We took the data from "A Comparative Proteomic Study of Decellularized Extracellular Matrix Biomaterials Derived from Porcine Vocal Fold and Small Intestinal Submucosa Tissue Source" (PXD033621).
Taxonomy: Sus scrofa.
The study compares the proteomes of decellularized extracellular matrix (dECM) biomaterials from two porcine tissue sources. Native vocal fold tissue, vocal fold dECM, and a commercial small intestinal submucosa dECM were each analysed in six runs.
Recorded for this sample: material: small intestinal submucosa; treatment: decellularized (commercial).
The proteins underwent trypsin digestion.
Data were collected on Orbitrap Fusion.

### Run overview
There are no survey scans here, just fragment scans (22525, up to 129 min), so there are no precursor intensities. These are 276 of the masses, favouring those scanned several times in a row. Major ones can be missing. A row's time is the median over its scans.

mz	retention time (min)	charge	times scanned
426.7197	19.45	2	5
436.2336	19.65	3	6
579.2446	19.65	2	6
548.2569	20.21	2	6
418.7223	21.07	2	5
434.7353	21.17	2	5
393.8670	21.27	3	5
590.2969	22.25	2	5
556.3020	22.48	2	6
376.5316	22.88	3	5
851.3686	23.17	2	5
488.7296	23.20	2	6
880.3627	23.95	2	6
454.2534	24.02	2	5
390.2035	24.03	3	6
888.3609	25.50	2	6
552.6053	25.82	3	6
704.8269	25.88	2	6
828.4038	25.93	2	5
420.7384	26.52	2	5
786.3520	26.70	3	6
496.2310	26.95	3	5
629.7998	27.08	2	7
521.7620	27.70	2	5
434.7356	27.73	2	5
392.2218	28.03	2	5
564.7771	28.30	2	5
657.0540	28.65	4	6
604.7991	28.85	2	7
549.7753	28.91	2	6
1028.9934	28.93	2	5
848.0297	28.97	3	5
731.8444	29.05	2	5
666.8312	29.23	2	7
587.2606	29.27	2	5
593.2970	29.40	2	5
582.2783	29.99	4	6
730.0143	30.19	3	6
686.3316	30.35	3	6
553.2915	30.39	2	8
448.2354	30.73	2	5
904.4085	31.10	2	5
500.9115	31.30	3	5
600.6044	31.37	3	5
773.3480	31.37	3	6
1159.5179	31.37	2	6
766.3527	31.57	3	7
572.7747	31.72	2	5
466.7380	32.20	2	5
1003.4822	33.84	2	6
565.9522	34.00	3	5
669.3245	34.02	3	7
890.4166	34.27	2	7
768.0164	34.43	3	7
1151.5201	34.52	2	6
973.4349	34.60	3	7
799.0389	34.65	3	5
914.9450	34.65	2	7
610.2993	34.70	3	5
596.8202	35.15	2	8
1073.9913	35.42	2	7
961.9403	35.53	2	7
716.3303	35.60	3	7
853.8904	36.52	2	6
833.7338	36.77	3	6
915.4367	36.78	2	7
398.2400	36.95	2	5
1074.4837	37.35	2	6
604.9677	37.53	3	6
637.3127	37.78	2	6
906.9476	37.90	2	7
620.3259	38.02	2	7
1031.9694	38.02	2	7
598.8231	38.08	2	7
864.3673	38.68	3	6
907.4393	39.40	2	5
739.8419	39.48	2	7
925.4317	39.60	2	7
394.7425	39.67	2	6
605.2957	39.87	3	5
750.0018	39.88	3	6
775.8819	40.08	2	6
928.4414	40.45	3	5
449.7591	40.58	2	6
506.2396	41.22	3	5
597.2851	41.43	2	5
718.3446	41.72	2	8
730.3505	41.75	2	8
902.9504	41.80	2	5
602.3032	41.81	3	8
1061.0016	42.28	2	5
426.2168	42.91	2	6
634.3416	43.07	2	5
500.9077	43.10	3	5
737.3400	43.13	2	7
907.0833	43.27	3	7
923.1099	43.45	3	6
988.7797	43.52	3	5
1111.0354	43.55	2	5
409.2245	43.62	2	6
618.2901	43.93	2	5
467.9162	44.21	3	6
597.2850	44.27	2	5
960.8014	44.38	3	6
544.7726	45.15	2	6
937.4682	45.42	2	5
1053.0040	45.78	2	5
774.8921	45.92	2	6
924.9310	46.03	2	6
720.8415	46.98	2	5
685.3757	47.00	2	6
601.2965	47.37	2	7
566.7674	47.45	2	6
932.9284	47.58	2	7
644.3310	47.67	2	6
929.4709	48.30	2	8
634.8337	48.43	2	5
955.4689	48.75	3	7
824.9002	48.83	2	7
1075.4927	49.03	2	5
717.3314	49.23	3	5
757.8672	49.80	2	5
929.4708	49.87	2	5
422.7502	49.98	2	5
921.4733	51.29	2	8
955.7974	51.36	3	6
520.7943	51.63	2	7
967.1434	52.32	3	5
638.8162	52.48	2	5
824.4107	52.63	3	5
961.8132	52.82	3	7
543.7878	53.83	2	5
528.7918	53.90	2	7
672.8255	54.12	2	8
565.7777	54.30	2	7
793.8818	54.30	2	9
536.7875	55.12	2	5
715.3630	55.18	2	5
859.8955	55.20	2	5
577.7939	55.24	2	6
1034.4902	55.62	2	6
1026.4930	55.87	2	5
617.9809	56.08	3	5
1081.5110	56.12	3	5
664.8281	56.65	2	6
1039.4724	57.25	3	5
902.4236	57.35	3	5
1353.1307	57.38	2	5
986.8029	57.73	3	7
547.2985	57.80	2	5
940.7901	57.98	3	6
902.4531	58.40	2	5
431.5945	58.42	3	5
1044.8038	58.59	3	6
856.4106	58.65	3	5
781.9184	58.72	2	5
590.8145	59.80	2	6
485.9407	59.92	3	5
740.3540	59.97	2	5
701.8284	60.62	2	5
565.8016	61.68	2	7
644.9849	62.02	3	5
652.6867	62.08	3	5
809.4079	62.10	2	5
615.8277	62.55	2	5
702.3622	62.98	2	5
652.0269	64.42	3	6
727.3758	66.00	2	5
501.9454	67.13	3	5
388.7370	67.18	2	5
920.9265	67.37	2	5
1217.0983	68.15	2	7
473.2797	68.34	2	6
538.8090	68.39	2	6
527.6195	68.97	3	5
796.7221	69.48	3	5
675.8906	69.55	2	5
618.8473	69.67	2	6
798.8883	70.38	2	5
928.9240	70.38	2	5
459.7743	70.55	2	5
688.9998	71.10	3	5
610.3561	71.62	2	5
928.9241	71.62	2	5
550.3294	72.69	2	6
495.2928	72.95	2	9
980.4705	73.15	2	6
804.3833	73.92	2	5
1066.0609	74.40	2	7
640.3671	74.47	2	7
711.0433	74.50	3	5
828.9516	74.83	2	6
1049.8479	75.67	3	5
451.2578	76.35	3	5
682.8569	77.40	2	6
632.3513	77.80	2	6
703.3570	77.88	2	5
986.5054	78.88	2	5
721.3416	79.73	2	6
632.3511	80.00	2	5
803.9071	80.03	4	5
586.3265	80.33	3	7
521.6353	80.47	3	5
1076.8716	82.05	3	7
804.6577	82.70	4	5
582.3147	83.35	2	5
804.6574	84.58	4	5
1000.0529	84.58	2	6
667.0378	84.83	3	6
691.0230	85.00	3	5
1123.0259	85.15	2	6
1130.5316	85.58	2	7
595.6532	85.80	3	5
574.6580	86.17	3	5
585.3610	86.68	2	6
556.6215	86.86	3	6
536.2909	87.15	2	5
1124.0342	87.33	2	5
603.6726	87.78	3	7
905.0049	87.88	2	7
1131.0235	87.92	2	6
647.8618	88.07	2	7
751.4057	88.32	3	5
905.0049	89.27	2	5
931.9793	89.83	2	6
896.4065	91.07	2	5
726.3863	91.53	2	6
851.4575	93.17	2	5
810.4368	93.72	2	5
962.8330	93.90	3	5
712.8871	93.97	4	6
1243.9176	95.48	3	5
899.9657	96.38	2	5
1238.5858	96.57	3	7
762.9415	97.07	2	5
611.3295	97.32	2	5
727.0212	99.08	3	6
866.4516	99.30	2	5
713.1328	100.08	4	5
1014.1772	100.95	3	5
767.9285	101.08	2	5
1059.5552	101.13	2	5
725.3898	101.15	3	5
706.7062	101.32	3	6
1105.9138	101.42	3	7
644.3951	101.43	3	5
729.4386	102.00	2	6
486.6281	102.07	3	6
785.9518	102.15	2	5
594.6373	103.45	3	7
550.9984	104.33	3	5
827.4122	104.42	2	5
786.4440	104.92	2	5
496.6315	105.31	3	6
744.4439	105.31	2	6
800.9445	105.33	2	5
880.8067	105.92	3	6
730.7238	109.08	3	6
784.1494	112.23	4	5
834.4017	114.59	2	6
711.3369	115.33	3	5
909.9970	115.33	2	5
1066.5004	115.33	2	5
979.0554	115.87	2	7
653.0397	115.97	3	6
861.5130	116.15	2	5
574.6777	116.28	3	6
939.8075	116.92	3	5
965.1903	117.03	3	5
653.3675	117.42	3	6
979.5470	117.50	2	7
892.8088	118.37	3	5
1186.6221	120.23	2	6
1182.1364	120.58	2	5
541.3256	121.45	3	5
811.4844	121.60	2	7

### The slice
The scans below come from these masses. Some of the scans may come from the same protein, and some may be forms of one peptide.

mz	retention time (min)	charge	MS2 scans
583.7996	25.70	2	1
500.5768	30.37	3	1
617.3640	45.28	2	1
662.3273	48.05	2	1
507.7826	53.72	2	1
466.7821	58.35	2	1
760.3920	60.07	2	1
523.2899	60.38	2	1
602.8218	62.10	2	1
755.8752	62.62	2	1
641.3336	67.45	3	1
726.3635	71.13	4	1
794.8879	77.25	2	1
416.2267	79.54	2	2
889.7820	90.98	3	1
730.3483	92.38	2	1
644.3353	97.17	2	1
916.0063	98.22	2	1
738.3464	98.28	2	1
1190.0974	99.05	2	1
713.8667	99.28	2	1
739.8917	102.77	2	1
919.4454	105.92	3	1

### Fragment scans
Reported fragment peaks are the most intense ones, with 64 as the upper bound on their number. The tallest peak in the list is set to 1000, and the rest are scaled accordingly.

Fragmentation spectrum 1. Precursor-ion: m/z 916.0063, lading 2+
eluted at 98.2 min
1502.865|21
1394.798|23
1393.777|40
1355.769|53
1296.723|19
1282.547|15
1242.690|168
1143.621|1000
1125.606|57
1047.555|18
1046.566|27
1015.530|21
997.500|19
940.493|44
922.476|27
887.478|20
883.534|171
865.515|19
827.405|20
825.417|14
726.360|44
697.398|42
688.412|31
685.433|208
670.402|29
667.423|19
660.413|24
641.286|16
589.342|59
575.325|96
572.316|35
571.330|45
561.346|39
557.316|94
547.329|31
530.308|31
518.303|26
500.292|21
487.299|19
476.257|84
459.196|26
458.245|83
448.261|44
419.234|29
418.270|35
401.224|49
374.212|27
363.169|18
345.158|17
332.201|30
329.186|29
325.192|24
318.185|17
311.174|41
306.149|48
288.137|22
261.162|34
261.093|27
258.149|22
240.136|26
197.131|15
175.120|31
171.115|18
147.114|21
Peak labels: 147.114 is y1 +K; 418.270 is y4 +TLG; 685.433 is y7 +PGL; 883.534 is y9 +PT; 1046.566 is y10 +M[+31.9898]; 1143.621 is y11 +P; 572.316 is y11++; 1242.690 is y12 +V; 1355.769 is y13 +L; 171.115 is b2 +GI; 258.149 is b3 +S; 329.186 is b4 +A; 476.257 is b5 +F; 589.342 is b6 +L; 688.412 is b7 +V; 667.423 is y7-H2O; 865.515 is y9-H2O; 1125.606 is y11-H2O; 240.136 is b3-H2O; 311.174 is b4-H2O; 458.245 is b5-H2O; 571.330 is b6-H2O; 670.402 is b7-H2O; 448.261 is a5; 561.346 is a6; 660.413 is a7; 197.131 is internal VP; 261.093 is internal PM[+31.9898]; 261.162 is internal FL; 288.137 is internal SAF-H2O; 306.149 is internal SAF; 332.201 is internal AFL; 419.234 is internal ISAF; 459.196 is internal PM[+31.9898]PT
Best match: GISAFLVPM[+31.9898]PTPGLTLGK, high

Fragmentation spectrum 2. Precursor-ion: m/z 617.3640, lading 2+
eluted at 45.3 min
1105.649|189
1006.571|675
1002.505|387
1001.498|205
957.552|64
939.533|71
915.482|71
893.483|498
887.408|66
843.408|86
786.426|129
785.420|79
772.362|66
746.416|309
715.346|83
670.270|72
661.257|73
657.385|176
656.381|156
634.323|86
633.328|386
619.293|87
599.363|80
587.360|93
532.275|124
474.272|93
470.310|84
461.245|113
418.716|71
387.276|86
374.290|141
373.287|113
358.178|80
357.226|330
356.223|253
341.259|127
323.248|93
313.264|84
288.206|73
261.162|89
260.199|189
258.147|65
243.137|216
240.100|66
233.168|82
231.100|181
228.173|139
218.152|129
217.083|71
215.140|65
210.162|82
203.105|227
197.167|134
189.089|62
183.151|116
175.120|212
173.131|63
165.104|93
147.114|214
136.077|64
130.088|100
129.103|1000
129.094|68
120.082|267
Peak labels: 147.114 is y1 +K; 218.152 is y2 +A; 461.245 is y4 +NE; 532.275 is y5 +A; 633.328 is y6 +T; 746.416 is y7 +I; 893.483 is y8 +F; 1006.571 is y9 +I; 1105.649 is y10 +V; 228.173 is b2 +KV; 341.259 is b3 +I; 129.103 is y1-H2O; 130.088 is y1-NH3; 210.162 is b2-H2O; 323.248 is b3-H2O; 313.264 is a3; 120.082 is imm(F)
Best match: KVIFITANEAK, very high

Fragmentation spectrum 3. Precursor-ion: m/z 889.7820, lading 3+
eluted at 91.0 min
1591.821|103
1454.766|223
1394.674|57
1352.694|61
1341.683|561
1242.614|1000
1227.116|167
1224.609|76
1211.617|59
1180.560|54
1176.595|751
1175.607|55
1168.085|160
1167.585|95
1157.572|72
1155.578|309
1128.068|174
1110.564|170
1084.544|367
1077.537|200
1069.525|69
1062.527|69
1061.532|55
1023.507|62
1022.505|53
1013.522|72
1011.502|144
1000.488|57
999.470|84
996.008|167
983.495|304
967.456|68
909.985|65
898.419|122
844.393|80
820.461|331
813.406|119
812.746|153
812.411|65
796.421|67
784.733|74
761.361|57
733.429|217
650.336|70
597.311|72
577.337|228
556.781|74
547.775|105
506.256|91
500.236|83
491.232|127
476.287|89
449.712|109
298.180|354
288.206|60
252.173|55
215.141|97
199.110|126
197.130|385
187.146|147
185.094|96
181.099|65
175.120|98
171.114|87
Peak labels: 175.120 is y1 +R; 288.206 is y2 +L; 476.287 is y4 +TS; 577.337 is y5 +T; 733.429 is y7 +GV; 820.461 is y8 +S; 983.495 is y9 +M[+31.9898]; 1084.544 is y10 +T; 1155.578 is y11 +A; 1242.614 is y12 +S; 1341.683 is y13 +V; 1454.766 is y14 +L; 1591.821 is y15 +H; 796.421 is y15++; 909.985 is y17++ +LN; 996.008 is y19++ +GD; 1077.537 is y20++ +Y; 1128.068 is y21++ +T; 1176.595 is y22++ +P; 784.733 is y22+++; 1227.116 is y23++ +T; 215.141 is b2 +LT; 1224.609 is y12-H2O; 1167.585 is y22-H2O++; 1168.085 is y22-NH3++; 197.130 is b2-H2O; 298.180 is b3-H2O; 187.146 is a2; 171.114 is internal TP-CO; 181.099 is internal TP-H2O; 199.110 is internal TP
Best match: LTTPTYGDLNHLVSATM[+31.9898]SGVTTSLR, high

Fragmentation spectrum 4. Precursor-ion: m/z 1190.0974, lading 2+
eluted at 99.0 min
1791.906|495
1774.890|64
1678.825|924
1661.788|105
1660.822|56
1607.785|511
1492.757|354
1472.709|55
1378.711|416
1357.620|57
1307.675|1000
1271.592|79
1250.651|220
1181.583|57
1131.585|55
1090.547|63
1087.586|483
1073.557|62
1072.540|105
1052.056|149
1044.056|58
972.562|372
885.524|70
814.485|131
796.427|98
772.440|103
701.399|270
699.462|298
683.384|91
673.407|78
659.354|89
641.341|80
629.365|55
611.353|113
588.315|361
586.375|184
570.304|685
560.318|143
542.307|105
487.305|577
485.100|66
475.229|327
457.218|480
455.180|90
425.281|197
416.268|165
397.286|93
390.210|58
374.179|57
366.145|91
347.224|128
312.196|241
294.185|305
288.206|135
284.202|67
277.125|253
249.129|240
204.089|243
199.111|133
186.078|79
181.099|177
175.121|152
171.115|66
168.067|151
Peak labels: 175.121 is y1 +R; 288.206 is y2 +L; 416.268 is y3 +Q; 487.305 is y4 +A; 586.375 is y5 +V; 699.462 is y6 +L; 814.485 is y7 +D; 885.524 is y8 +A; 972.562 is y9 +S; 1087.586 is y10 +D; 1250.651 is y11 +Y; 1307.675 is y12 +G; 1378.711 is y13 +A; 1492.757 is y14 +N; 1607.785 is y15 +D; 1678.825 is y16 +A; 1791.906 is y17 +I; 1052.056 is y20++ +PTI; 277.125 is b2 +M[+31.9898]L; 374.179 is b3 +P; 475.229 is b4 +T; 588.315 is b5 +I; 701.399 is b6 +I; 772.440 is b7 +A; 1072.540 is b10 +DNA; 1660.822 is y16-H2O; 1661.788 is y16-NH3; 1774.890 is y17-NH3; 457.218 is b4-H2O; 570.304 is b5-H2O; 683.384 is b6-H2O; 249.129 is a2; 560.318 is a5; 673.407 is a6; 171.115 is internal VA; 181.099 is internal PT-H2O; 199.111 is internal PT; 284.202 is internal LVA; 294.185 is internal LPT-H2O; 312.196 is internal LPT; 425.281 is internal LPTI
Best match: M[+31.9898]LPTIIADNAGYDSADLVAQLR, high

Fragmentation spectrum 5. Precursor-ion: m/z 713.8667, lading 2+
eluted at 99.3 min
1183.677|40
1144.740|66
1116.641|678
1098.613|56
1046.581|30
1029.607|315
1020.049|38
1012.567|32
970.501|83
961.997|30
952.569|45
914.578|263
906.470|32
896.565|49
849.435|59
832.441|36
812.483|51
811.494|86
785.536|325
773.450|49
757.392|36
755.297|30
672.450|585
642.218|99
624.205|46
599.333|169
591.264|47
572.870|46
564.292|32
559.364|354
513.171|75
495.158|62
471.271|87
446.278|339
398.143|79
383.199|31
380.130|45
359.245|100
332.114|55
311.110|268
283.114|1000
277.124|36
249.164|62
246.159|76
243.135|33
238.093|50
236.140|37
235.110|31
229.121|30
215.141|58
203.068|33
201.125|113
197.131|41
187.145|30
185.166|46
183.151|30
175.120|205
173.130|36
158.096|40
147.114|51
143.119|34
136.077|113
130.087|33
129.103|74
Peak labels: 175.120 is y1 +R; 246.159 is y2 +A; 359.245 is y3 +L; 446.278 is y4 +S; 559.364 is y5 +L; 672.450 is y6 +L; 785.536 is y7 +I; 914.578 is y8 +E; 1029.607 is y9 +D; 1116.641 is y10 +S; 311.110 is b2 +M[+31.9898]F; 398.143 is b3 +S; 513.171 is b4 +D; 642.218 is b5 +E; 755.297 is b6 +I; 158.096 is y1-NH3; 896.565 is y8-H2O; 380.130 is b3-H2O; 495.158 is b4-H2O; 624.205 is b5-H2O; 283.114 is a2; 173.130 is internal LS-CO; 201.125 is internal LS; 203.068 is internal SD; 215.141 is internal EI-CO; 235.110 is internal FS; 243.135 is internal EI; 332.114 is internal SDE
Best match: M[+31.9898]FSDEILLSLAR, high

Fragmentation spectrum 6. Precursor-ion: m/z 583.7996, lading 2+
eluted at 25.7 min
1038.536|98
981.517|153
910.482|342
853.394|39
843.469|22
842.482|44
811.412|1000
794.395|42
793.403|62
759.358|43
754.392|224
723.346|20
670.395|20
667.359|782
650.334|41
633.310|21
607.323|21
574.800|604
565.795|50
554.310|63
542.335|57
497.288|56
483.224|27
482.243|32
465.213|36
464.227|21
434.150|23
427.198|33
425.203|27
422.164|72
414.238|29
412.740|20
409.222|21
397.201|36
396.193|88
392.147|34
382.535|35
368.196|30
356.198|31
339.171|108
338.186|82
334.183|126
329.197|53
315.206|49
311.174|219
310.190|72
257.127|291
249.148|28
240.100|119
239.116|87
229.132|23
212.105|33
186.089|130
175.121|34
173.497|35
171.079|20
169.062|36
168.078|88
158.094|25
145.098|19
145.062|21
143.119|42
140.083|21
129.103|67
Peak labels: 175.121 is y1 +R; 329.197 is y3 +GP; 497.288 is y5 +AP; 554.310 is y6 +G; 667.359 is y7 +P[+15.9949]; 334.183 is y7++; 981.517 is y10 +KGE; 186.089 is b2 +GQ; 409.222 is y4-NH3; 650.334 is y7-NH3; 168.078 is b2-H2O; 169.062 is b2-NH3; 482.243 is b5-H2O; 483.224 is b5-NH3; 723.346 is b8-H2O; 158.094 is a2; 574.800 is precursor-H2O++; 339.171 is internal P[+15.9949]GAP; 396.193 is internal P[+15.9949]GAPG
Best match: GQKGEP[+15.9949]GAPGPR, high

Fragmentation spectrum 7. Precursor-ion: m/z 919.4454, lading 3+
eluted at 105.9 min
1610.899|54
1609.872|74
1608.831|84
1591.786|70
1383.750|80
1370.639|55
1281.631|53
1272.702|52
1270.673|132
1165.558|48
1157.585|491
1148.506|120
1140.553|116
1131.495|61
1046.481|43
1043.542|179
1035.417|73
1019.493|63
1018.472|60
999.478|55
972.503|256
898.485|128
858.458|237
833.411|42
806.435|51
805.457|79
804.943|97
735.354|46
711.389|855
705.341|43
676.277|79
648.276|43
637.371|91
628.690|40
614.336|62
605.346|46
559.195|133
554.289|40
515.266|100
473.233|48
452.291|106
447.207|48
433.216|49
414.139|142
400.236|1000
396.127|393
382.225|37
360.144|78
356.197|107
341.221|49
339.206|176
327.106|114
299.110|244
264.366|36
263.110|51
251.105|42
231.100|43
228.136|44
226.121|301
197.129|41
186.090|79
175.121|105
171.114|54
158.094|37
Peak labels: 175.121 is y1 +R; 400.236 is y3 +PQ; 515.266 is y4 +D; 614.336 is y5 +V; 711.389 is y6 +P; 356.197 is y6++; 858.458 is y7 +F; 972.503 is y8 +N; 1043.542 is y9 +A; 1157.585 is y10 +N; 1270.673 is y11 +I; 1383.750 is y12 +L; 804.943 is y14++ +PQ; 327.106 is b2 +M[+31.9898]Y; 414.139 is b3 +S; 676.277 is b5 +YV; 1035.417 is b8 +TEE; 1148.506 is b9 +L; 158.094 is y1-NH3; 382.225 is y3-H2O; 1140.553 is y10-NH3; 396.127 is b3-H2O; 559.195 is b4-H2O; 299.110 is a2; 648.276 is a5; 186.090 is internal NA; 226.121 is internal PQ; 228.136 is internal IN; 231.100 is internal TE; 251.105 is internal YS; 339.206 is internal LPQ; 341.221 is internal LIN; 360.144 is internal TEE; 447.207 is internal NANF; 452.291 is internal LPQL; 473.233 is internal TEEL
Best match: M[+31.9898]YSYVTEELPQLINANFPVDPQR, high

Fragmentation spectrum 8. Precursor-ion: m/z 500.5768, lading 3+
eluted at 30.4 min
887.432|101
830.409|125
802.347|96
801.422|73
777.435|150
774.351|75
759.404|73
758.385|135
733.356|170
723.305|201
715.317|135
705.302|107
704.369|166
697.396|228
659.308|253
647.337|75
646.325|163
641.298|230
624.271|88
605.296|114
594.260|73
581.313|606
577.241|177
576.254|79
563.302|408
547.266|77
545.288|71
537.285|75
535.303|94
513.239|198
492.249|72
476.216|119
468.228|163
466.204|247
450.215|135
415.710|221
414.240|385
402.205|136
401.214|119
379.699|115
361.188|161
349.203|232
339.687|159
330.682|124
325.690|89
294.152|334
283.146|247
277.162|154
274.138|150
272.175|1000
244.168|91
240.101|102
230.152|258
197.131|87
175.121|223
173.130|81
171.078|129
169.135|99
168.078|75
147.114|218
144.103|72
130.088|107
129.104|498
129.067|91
Peak labels: 147.114 is y1 +K; 294.152 is y2 +M[+15.9949]; 466.204 is y4 +GD; 594.260 is y5 +Q; 723.305 is y6 +E; 129.067 is b2 +AG; 468.228 is b5 +THT; 581.313 is b6 +L; 339.687 is b7++ +P; 777.435 is b8 +V; 129.104 is y1-H2O; 130.088 is y1-NH3; 230.152 is y2-CH4SO; 402.205 is y4-CH4SO; 576.254 is y5-H2O; 577.241 is y5-NH3; 659.308 is y6-CH4SO; 705.302 is y6-H2O; 450.215 is b5-H2O; 563.302 is b6-H2O; 330.682 is b7-H2O++; 537.285 is b11-H2O++
Best match: AGTHTLPVEQGDM[+15.9949]K, very high

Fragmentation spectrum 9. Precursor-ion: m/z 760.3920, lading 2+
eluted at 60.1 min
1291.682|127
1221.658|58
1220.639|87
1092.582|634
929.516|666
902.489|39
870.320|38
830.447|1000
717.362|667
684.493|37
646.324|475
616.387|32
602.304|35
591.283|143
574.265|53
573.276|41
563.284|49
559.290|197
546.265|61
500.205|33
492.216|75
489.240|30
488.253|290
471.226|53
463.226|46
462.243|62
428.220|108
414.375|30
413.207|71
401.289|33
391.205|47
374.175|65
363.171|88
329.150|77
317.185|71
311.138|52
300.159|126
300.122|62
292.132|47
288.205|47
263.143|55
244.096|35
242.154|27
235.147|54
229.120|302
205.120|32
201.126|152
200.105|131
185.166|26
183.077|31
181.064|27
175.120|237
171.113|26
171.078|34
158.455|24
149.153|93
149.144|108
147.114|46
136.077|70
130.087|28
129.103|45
Peak labels: 175.120 is y1 +R; 488.253 is y4 +PTD; 559.290 is y5 +A; 646.324 is y6 +S; 717.362 is y7 +A; 830.447 is y8 +L; 929.516 is y9 +V; 1092.582 is y10 +Y; 1220.639 is y11 +Q; 1291.682 is y12 +A; 229.120 is b2 +VE; 300.159 is b3 +A; 428.220 is b4 +Q; 591.283 is b5 +Y; 374.175 is y3-NH3; 471.226 is y4-NH3; 573.276 is b5-H2O; 201.126 is a2; 200.105 is internal AQ; 235.147 is internal YV-CO; 263.143 is internal YV; 292.132 is internal QY; 311.138 is internal EAQ-H2O; 329.150 is internal EAQ; 363.171 is internal AQY; 391.205 is internal QYV; 462.243 is internal AQYV; 492.216 is internal EAQY; 136.077 is imm(Y)
Best match: VEAQYVLASAPTDR, very high

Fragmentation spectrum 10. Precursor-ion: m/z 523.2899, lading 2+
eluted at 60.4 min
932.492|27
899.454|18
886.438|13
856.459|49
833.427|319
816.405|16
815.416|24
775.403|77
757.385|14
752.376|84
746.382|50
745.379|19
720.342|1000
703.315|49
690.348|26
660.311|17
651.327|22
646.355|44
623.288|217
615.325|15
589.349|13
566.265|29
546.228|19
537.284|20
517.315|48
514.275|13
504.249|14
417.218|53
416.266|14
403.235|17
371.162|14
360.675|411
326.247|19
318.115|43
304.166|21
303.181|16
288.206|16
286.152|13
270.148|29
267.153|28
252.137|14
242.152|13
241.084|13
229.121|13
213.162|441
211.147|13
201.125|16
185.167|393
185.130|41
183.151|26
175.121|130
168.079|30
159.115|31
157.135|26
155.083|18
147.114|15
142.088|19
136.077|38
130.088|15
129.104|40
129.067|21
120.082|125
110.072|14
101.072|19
Peak labels: 175.121 is y1 +R; 304.166 is y2 +E; 403.235 is y3 +V; 566.265 is y4 +M[+31.9898]; 623.288 is y5 +G; 720.342 is y6 +P; 360.675 is y6++; 833.427 is y7 +L; 417.218 is y7++; 932.492 is y8 +V; 213.162 is b2 +LV; 326.247 is b3 +L; 286.152 is y2-H2O; 703.315 is y6-NH3; 815.416 is y7-H2O; 816.405 is y7-NH3; 185.167 is a2; 155.083 is internal PG; 183.151 is internal LP-CO; 201.125 is internal VE-CO; 211.147 is internal LP; 229.121 is internal VE; 318.115 is internal PGM[+31.9898]; 546.228 is internal PGM[+31.9898]VE
Best match: LVLPGM[+31.9898]VER, low or IVLPGM[+31.9898]VER, low
Leucine and isoleucine cannot be told apart here.

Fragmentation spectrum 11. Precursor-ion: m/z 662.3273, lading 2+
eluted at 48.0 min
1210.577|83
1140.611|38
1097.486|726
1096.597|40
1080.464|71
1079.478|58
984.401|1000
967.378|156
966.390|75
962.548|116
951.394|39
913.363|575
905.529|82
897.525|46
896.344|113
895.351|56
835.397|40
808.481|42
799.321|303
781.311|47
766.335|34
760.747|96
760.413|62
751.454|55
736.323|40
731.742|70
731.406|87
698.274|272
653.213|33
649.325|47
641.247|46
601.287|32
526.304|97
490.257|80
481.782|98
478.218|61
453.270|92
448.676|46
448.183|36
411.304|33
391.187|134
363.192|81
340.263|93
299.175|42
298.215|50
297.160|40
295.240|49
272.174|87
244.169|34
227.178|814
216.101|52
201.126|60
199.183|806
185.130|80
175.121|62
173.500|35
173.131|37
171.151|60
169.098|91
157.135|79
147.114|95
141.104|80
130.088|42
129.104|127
Peak labels: 147.114 is y1 +K; 363.192 is y3 +TD; 478.218 is y4 +D; 641.247 is y5 +M[+31.9898]; 698.274 is y6 +G; 799.321 is y7 +T; 913.363 is y8 +N; 984.401 is y9 +A; 1097.486 is y10 +I; 1210.577 is y11 +L; 227.178 is b2 +IL; 340.263 is b3 +I; 411.304 is b4 +A; 129.104 is y1-H2O; 130.088 is y1-NH3; 781.311 is y7-H2O; 895.351 is y8-H2O; 896.344 is y8-NH3; 448.183 is y8-H2O++; 448.676 is y8-NH3++; 966.390 is y9-H2O; 967.378 is y9-NH3; 1079.478 is y10-H2O; 1080.464 is y10-NH3; 199.183 is a2; 157.135 is internal IA-CO; 185.130 is internal IA; 216.101 is internal NT; 298.215 is internal LIA; 299.175 is internal IAN
Best match: ILIANTGM[+31.9898]DTDK, high

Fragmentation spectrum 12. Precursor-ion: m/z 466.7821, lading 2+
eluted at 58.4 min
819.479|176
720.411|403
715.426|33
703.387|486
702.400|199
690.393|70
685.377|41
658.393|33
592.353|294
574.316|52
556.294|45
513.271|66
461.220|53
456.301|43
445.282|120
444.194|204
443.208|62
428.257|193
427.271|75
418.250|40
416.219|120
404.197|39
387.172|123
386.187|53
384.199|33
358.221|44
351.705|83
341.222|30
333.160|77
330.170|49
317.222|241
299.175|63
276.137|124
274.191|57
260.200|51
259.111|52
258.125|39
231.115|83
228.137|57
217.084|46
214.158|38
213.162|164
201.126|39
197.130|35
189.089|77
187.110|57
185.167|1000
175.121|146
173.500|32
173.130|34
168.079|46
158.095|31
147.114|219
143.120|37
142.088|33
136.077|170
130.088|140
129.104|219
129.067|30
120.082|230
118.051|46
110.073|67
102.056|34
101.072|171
Peak labels: 147.114 is y1 +K; 260.200 is y2 +L; 317.222 is y3 +G; 445.282 is y4 +Q; 592.353 is y5 +F; 720.411 is y6 +Q; 819.479 is y7 +V; 213.162 is b2 +LV; 341.222 is b3 +Q; 129.104 is y1-H2O; 130.088 is y1-NH3; 427.271 is y4-H2O; 428.257 is y4-NH3; 703.387 is y6-NH3; 185.167 is a2; 228.137 is internal VQ; 276.137 is internal QF; 299.175 is internal QGL; 333.160 is internal FQG; 404.197 is internal QFQ; 461.220 is internal QFQG; 101.072 is imm(Q); 120.082 is imm(F)
Best match: LVQFQGLK, very high

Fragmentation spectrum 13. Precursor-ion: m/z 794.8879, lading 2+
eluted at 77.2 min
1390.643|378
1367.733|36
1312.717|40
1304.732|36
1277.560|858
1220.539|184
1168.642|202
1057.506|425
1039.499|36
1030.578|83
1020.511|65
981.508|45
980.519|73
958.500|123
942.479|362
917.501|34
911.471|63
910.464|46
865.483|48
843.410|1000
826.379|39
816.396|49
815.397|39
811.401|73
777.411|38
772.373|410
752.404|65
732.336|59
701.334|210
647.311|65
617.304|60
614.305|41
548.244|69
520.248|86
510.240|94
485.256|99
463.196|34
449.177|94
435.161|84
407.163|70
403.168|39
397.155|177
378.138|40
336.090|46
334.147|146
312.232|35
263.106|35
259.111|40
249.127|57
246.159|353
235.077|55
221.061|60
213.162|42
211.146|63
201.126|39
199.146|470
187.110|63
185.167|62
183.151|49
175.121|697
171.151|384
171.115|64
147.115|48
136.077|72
Peak labels: 175.121 is y1 +R; 485.256 is y3 +FY; 614.305 is y4 +E; 701.334 is y5 +S; 772.373 is y6 +A; 843.410 is y7 +A; 942.479 is y8 +V; 1057.506 is y9 +D; 1220.539 is y10 +M[+31.9898]; 1277.560 is y11 +G; 1390.643 is y12 +I; 199.146 is b2 +VV; 312.232 is b3 +I; 647.311 is b6 +GM[+31.9898]D; 826.379 is y7-NH3; 1039.499 is y9-H2O; 520.248 is y9-H2O++; 171.151 is a2; 171.115 is internal IG; 185.167 is internal VI-CO; 213.162 is internal VI; 221.061 is internal GM[+31.9898]; 334.147 is internal IGM[+31.9898]; 336.090 is internal GM[+31.9898]D; 378.138 is internal M[+31.9898]DV; 435.161 is internal GM[+31.9898]DV; 449.177 is internal IGM[+31.9898]D; 136.077 is imm(Y)
Best match: VVIGM[+31.9898]DVAASEFYR, high

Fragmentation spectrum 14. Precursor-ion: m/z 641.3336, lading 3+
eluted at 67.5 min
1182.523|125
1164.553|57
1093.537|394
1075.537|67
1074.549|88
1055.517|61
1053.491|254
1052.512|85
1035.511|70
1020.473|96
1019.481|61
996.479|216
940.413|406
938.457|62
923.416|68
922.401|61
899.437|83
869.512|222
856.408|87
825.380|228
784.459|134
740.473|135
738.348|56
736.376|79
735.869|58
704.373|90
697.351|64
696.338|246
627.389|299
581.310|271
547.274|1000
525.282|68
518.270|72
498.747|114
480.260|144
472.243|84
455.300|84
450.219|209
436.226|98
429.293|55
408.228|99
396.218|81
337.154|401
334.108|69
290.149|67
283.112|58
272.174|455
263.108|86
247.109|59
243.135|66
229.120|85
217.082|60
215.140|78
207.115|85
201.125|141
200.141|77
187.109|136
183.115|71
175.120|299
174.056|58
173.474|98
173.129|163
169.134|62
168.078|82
Peak labels: 175.120 is y1 +R; 480.260 is y4 +GTF; 581.310 is y5 +T; 696.338 is y6 +D; 825.380 is y7 +E; 940.413 is y8 +D; 1053.491 is y9 +L; 1182.523 is y10 +E; 455.300 is b5; 627.389 is b7 +TA; 740.473 is b8 +I; 869.512 is b9 +E; 922.401 is y8-H2O
Best match: KVAGVTAIELDEDTGTFR, very high

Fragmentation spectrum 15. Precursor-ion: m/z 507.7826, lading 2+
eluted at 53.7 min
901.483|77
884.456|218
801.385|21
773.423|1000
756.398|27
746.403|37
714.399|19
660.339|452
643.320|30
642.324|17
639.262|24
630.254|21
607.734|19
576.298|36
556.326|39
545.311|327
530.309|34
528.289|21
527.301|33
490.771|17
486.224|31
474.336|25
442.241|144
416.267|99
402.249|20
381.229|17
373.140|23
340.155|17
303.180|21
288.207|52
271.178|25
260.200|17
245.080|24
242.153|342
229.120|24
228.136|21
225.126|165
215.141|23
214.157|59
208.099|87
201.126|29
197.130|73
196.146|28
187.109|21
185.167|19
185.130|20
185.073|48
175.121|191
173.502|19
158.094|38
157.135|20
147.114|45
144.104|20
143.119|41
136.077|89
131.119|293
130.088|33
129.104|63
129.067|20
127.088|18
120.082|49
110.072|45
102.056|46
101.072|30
Peak labels: 175.121 is y1 +R; 288.207 is y2 +L; 416.267 is y3 +Q; 545.311 is y4 +E; 660.339 is y5 +D; 773.423 is y6 +I; 901.483 is y7 +Q; 242.153 is b2 +LQ; 158.094 is y1-NH3; 271.178 is y2-NH3; 527.301 is y4-H2O; 528.289 is y4-NH3; 642.324 is y5-H2O; 756.398 is y6-NH3; 884.456 is y7-NH3; 442.241 is y7-H2O++; 225.126 is b2-NH3; 214.157 is a2; 201.126 is internal ID-CO; 229.120 is internal ID; 245.080 is internal DE; 373.140 is internal DEQ; 486.224 is internal QIDE; 101.072 is imm(Q); 102.056 is imm(E)
Best match: LQIDEQLR, very high

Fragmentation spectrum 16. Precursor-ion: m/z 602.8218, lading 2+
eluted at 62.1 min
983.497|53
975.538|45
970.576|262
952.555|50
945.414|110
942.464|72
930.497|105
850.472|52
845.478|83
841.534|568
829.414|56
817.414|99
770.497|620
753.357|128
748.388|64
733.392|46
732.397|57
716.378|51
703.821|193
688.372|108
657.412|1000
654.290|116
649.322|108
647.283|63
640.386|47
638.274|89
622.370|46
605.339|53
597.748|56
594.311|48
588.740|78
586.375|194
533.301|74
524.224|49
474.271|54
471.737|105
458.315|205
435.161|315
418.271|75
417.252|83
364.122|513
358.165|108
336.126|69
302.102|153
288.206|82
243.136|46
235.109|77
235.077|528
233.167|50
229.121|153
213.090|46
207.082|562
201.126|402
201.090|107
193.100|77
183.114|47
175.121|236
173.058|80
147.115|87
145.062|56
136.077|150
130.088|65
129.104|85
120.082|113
Peak labels: 175.121 is y1 +R; 288.206 is y2 +I; 458.315 is y4 +GL; 586.375 is y5 +Q; 657.412 is y6 +A; 770.497 is y7 +I; 841.534 is y8 +A; 970.576 is y9 +E; 235.077 is b2 +M[+31.9898]A; 364.122 is b3 +E; 435.161 is b4 +A; 640.386 is y6-NH3; 207.082 is a2; 336.126 is a3; 594.311 is precursor-NH3++; 201.090 is internal AE
Best match: M[+31.9898]AEAIAQGLIR, high

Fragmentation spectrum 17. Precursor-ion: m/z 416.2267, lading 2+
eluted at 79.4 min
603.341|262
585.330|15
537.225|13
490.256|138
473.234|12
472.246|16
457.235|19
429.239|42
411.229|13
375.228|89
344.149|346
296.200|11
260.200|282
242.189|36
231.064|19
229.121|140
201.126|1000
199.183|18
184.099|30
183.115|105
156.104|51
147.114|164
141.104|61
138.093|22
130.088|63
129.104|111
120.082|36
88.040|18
Peak labels: 147.114 is y1 +K; 260.200 is y2 +L; 375.228 is y3 +D; 490.256 is y4 +D; 603.341 is y5 +L; 229.121 is b2 +DL; 457.235 is b4 +LD; 129.104 is y1-H2O; 130.088 is y1-NH3; 242.189 is y2-H2O; 472.246 is y4-H2O; 473.234 is y4-NH3; 585.330 is y5-H2O; 88.040 is a1; 201.126 is a2; 429.239 is a4; 231.064 is internal DD; 344.149 is internal LDD
Best match: DLLDDLK, high

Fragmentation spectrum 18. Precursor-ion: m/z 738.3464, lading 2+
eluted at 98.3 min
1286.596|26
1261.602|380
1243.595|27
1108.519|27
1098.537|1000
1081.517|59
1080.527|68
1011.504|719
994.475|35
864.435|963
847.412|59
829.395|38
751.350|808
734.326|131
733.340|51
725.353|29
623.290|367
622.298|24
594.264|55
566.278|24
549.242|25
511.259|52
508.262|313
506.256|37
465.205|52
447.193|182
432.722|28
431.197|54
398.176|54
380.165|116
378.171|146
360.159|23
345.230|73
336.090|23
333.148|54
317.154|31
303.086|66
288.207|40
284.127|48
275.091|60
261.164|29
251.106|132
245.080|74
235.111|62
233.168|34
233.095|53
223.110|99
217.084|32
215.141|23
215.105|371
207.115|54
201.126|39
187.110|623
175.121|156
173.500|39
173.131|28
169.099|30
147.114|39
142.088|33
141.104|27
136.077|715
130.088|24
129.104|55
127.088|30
Peak labels: 175.121 is y1 +R; 288.207 is y2 +L; 345.230 is y3 +G; 508.262 is y4 +M[+31.9898]; 623.290 is y5 +D; 751.350 is y6 +Q; 864.435 is y7 +L; 432.722 is y7++; 1011.504 is y8 +F; 506.256 is y8++; 1098.537 is y9 +S; 1261.602 is y10 +Y; 215.105 is b2 +DV; 378.171 is b3 +Y; 465.205 is b4 +S; 725.353 is b6 +FL; 733.340 is y6-H2O; 734.326 is y6-NH3; 847.412 is y7-NH3; 994.475 is y8-NH3; 1080.527 is y9-H2O; 1081.517 is y9-NH3; 1243.595 is y10-H2O; 622.298 is y10-H2O++; 360.159 is b3-H2O; 447.193 is b4-H2O; 594.264 is b5-H2O; 187.110 is a2; 207.115 is internal SF-CO; 223.110 is internal YS-CO; 233.095 is internal YS-H2O; 233.168 is internal FL-CO; 235.111 is internal SF; 251.106 is internal YS; 261.164 is internal FL; 336.090 is internal DM[+31.9898]G; 380.165 is internal YSF-H2O; 398.176 is internal YSF; 511.259 is internal YSFL; 136.077 is imm(Y)
Best match: DVYSFLQDM[+31.9898]GLR, high

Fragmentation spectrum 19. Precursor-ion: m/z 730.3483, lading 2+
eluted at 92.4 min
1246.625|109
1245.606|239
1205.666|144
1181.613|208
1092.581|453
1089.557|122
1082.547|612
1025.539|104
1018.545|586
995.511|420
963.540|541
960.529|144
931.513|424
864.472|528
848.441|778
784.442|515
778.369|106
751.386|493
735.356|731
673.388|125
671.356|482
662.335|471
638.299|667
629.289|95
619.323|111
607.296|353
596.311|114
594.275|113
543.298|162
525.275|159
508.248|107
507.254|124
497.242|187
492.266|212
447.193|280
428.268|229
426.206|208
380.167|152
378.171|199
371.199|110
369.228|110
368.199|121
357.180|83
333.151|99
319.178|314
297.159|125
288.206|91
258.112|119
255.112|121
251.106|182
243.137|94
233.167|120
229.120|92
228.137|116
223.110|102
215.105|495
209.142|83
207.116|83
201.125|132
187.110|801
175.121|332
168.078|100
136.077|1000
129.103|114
Compared with scan 18, the neutral mass is about 16.00 Da lighter. Shared peaks include scan 18's b2, b3, y1 and y2. Shifted by that mass: that scan's y4 to 492.266, y5 to 607.296, y6 to 735.356, y7 to 848.441, y8 to 995.511.
Peak labels: 175.121 is y1 +R; 288.206 is y2 +L; 492.266 is y4 +M[+15.9949]G; 607.296 is y5 +D; 735.356 is y6 +Q; 848.441 is y7 +L; 995.511 is y8 +F; 1082.547 is y9 +S; 1245.606 is y10 +Y; 215.105 is b2 +DV; 378.171 is b3 +Y; 428.268 is y4-CH4SO; 543.298 is y5-CH4SO; 671.356 is y6-CH4SO; 784.442 is y7-CH4SO; 931.513 is y8-CH4SO; 1018.545 is y9-CH4SO; 1181.613 is y10-CH4SO; 447.193 is b4-H2O; 187.110 is a2; 357.180 is internal LQD; 136.077 is imm(Y)
Best match: DVYSFLQDM[+15.9949]GLR, very high

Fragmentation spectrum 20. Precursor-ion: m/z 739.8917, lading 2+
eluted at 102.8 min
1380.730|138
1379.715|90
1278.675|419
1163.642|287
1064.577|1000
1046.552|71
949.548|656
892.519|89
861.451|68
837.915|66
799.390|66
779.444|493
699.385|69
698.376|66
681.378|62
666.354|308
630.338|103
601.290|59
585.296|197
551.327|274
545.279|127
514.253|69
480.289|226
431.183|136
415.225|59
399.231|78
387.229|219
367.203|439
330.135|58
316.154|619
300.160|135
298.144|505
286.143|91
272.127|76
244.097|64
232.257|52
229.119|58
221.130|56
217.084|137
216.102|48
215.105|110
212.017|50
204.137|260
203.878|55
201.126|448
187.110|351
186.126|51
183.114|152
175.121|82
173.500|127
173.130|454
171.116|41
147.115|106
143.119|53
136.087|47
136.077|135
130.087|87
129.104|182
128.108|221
Peak labels: 147.115 is y1 +K; 204.137 is y2 +G; 367.203 is y3 +Y; 480.289 is y4 +L; 551.327 is y5 +A; 666.354 is y6 +D; 779.444 is y7 +L; 892.519 is y8 +L; 949.548 is y9 +G; 1064.577 is y10 +D; 1163.642 is y11 +V; 1278.675 is y12 +D; 1379.715 is y13 +T; 201.126 is b2 +VT; 316.154 is b3 +D; 415.225 is b4 +V; 129.104 is y1-H2O; 130.087 is y1-NH3; 186.126 is y2-H2O; 187.110 is y2-NH3; 183.114 is b2-H2O; 298.144 is b3-H2O; 173.130 is a2; 387.229 is a4; 143.119 is internal GL-CO; 171.116 is internal GL; 215.105 is internal DV; 217.084 is internal TD; 229.119 is internal LD; 272.127 is internal VDG; 286.143 is internal DGL; 300.160 is internal LDA; 330.135 is internal DVD; 399.231 is internal DGLL; 431.183 is internal TDVD; 136.077 is imm(Y); 1380.730 is y13 isotope
Best match: VTDVDGLLDALYGK, very high

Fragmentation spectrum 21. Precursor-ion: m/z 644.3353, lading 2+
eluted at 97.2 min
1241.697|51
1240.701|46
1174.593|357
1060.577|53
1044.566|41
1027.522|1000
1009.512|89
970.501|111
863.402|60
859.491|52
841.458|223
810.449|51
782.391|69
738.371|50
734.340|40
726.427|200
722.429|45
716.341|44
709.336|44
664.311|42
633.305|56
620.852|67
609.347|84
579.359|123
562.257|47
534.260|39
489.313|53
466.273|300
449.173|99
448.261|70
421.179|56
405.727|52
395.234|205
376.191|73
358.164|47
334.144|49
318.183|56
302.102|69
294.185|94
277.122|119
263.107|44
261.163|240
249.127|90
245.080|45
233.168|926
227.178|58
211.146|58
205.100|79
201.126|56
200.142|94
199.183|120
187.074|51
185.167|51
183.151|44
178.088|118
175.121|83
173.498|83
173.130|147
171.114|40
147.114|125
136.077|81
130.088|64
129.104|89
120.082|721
Peak labels: 147.114 is y1 +K; 294.185 is y2 +F; 395.234 is y3 +T; 466.273 is y4 +A; 579.359 is y5 +I; 726.427 is y6 +F; 841.458 is y7 +D; 970.501 is y8 +E; 1027.522 is y9 +G; 1174.593 is y10 +F; 261.163 is b2 +IF; 318.183 is b3 +G; 562.257 is b5 +ED; 129.104 is y1-H2O; 130.088 is y1-NH3; 448.261 is y4-H2O; 1009.512 is y9-H2O; 233.168 is a2; 534.260 is a5; 187.074 is internal GE; 205.100 is internal FG; 245.080 is internal ED; 249.127 is internal TF; 263.107 is internal DF; 302.102 is internal GED; 334.144 is internal FGE; 376.191 is internal DFI; 449.173 is internal FGED; 120.082 is imm(F)
Best match: IFGEDFIATFK, very high

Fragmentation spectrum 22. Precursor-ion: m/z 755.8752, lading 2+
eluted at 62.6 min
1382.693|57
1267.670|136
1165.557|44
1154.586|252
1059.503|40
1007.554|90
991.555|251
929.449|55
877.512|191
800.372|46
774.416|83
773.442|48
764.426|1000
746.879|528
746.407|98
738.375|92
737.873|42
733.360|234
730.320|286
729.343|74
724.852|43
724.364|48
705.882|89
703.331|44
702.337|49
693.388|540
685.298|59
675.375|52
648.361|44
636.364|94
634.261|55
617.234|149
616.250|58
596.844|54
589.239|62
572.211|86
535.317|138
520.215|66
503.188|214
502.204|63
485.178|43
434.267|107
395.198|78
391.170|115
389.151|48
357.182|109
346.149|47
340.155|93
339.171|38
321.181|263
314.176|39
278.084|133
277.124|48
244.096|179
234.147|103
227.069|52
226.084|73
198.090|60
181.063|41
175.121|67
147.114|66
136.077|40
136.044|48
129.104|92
Peak labels: 147.114 is y1 +K; 234.147 is y2 +S; 321.181 is y3 +S; 434.267 is y4 +L; 535.317 is y5 +T; 636.364 is y6 +T; 693.388 is y7 +G; 764.426 is y8 +A; 877.512 is y9 +I; 991.555 is y10 +N; 1154.586 is y11 +M[+31.9898]; 1267.670 is y12 +L; 1382.693 is y13 +D; 244.096 is b2 +QD; 357.182 is b3 +L; 520.215 is b4 +M[+31.9898]; 634.261 is b5 +N; 129.104 is y1-H2O; 675.375 is y7-H2O; 746.407 is y8-H2O; 226.084 is b2-H2O; 227.069 is b2-NH3; 339.171 is b3-H2O; 340.155 is b3-NH3; 502.204 is b4-H2O; 503.188 is b4-NH3; 616.250 is b5-H2O; 617.234 is b5-NH3; 730.320 is b6-NH3; 800.372 is b7-H2O; 1059.503 is b10-H2O; 746.879 is precursor-H2O++; 277.124 is internal LM[+31.9898]; 278.084 is internal M[+31.9898]N; 391.170 is internal LM[+31.9898]N
Best match: QDLM[+31.9898]NIAGTTLSSK, high

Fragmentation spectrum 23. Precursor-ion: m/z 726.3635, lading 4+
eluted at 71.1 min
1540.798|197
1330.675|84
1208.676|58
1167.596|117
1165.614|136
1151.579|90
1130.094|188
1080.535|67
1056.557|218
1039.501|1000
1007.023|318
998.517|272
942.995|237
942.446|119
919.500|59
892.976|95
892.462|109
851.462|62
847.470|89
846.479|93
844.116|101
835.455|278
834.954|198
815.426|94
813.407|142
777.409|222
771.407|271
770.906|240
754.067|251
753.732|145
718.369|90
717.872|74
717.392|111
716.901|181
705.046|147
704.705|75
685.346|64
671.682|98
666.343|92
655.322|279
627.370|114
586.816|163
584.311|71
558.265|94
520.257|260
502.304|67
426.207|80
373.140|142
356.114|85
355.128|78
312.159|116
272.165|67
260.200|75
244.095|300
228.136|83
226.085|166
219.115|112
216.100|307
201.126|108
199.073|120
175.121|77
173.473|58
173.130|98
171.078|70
Peak labels: 175.121 is y1 +R; 685.346 is y5; 813.407 is y6 +Q; 942.446 is y7 +E; 1039.501 is y8 +P; 520.257 is y8++; 1167.596 is y9 +K; 1330.675 is y10 +Y; 1540.798 is y12 +PI; 770.906 is y12++; 834.954 is y13++ +K; 892.462 is y14++ +D; 942.995 is y15++ +T; 1007.023 is y16++ +Q; 671.682 is y16+++; 1056.557 is y17++ +V; 704.705 is y17+++; 1130.094 is y18++ +F; 753.732 is y18+++; 1165.614 is y19++ +A; 777.409 is y19+++; 844.116 is y21+++ +SL; 244.095 is b2 +NE; 373.140 is b3 +E; 998.517 is y16-NH3++; 226.085 is b2-H2O; 355.128 is b3-H2O; 356.114 is b3-NH3; 1151.579 is b20-NH3++; 216.100 is a2; 173.130 is internal SL-CO; 201.126 is internal SL; 219.115 is internal AF; 228.136 is internal VQ; 272.165 is internal SLA; 705.046 is y17+++ isotope; 754.067 is y18+++ isotope; 771.407 is y12++ isotope; 835.455 is y13++ isotope
Best match: NEESLAFVQTDKPIYKPEQTVM[+31.9898]FR, high

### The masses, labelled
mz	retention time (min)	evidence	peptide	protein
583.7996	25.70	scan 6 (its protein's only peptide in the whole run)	GQKGEP[+15.9949]GAPGPR	COL9A1 (rests on one peptide)
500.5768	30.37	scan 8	AGTHTLPVEQGDM[+15.9949]K	A2M
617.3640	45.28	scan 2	KVIFITANEAK	A2M
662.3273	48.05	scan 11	ILIANTGM[+31.9898]DTDK	CCT2
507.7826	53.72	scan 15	LQIDEQLR	FXR1
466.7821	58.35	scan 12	LVQFQGLK	LGMN
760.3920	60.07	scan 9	VEAQYVLASAPTDR	PYCR3
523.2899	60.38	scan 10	LVLPGM[+31.9898]VER (I or L uncertain)	HSD17B12
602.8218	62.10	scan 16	M[+31.9898]AEAIAQGLIR	PYCR3
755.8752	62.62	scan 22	QDLM[+31.9898]NIAGTTLSSK	CCT2
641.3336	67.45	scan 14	KVAGVTAIELDEDTGTFR	FXR1
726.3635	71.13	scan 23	NEESLAFVQTDKPIYKPEQTVM[+31.9898]FR	A2M
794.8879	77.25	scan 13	VVIGM[+31.9898]DVAASEFYR	ENO3
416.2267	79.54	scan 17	DLLDDLK	-
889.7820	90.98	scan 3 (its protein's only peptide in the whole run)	LTTPTYGDLNHLVSATM[+31.9898]SGVTTSLR	Tubulin beta chain (A0A8D1W6P1) (rests on one peptide)
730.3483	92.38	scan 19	DVYSFLQDM[+15.9949]GLR	A2M
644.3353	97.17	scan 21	IFGEDFIATFK	HSPA12B
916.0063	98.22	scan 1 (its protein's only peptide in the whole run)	GISAFLVPM[+31.9898]PTPGLTLGK	a variant or close relative of ACADS (rests on one peptide)
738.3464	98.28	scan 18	DVYSFLQDM[+31.9898]GLR	A2M
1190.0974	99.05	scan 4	M[+31.9898]LPTIIADNAGYDSADLVAQLR	CCT2
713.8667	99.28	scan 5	M[+31.9898]FSDEILLSLAR	Glycosyl transferase CAP10 domain-containing protein (A0A8D1EC06)
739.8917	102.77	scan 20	VTDVDGLLDALYGK	ASC
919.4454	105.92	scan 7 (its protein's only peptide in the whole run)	M[+31.9898]YSYVTEELPQLINANFPVDPQR	ESD (rests on one peptide)

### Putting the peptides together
- Scans 2, 8, 18, 19 and 23: 4 peptides of Alpha-2-macroglobulin (A2M, A0A8D1N1B1). These scans cover residues 124-147, 430-440, 556-569 and 715-726 of its 1526 residues.
- Scans 4, 11 and 22: 3 peptides of T-complex protein 1 subunit beta (CCT2, A0A8D1SFY2). These scans cover residues 166-179, 246-257 and 454-475 of its 544 residues.
- Scans 9 and 16: 2 peptides of Pyrroline-5-carboxylate reductase (PYCR3, A0A8D0PAM0). These scans cover residues 20-30 and 34-47 of its 279 residues.
- Scans 14 and 15: 2 peptides of RNA-binding protein FXR1 (FXR1, A0A8D1A521). These scans cover residues 246-263 and 369-376 of its 677 residues.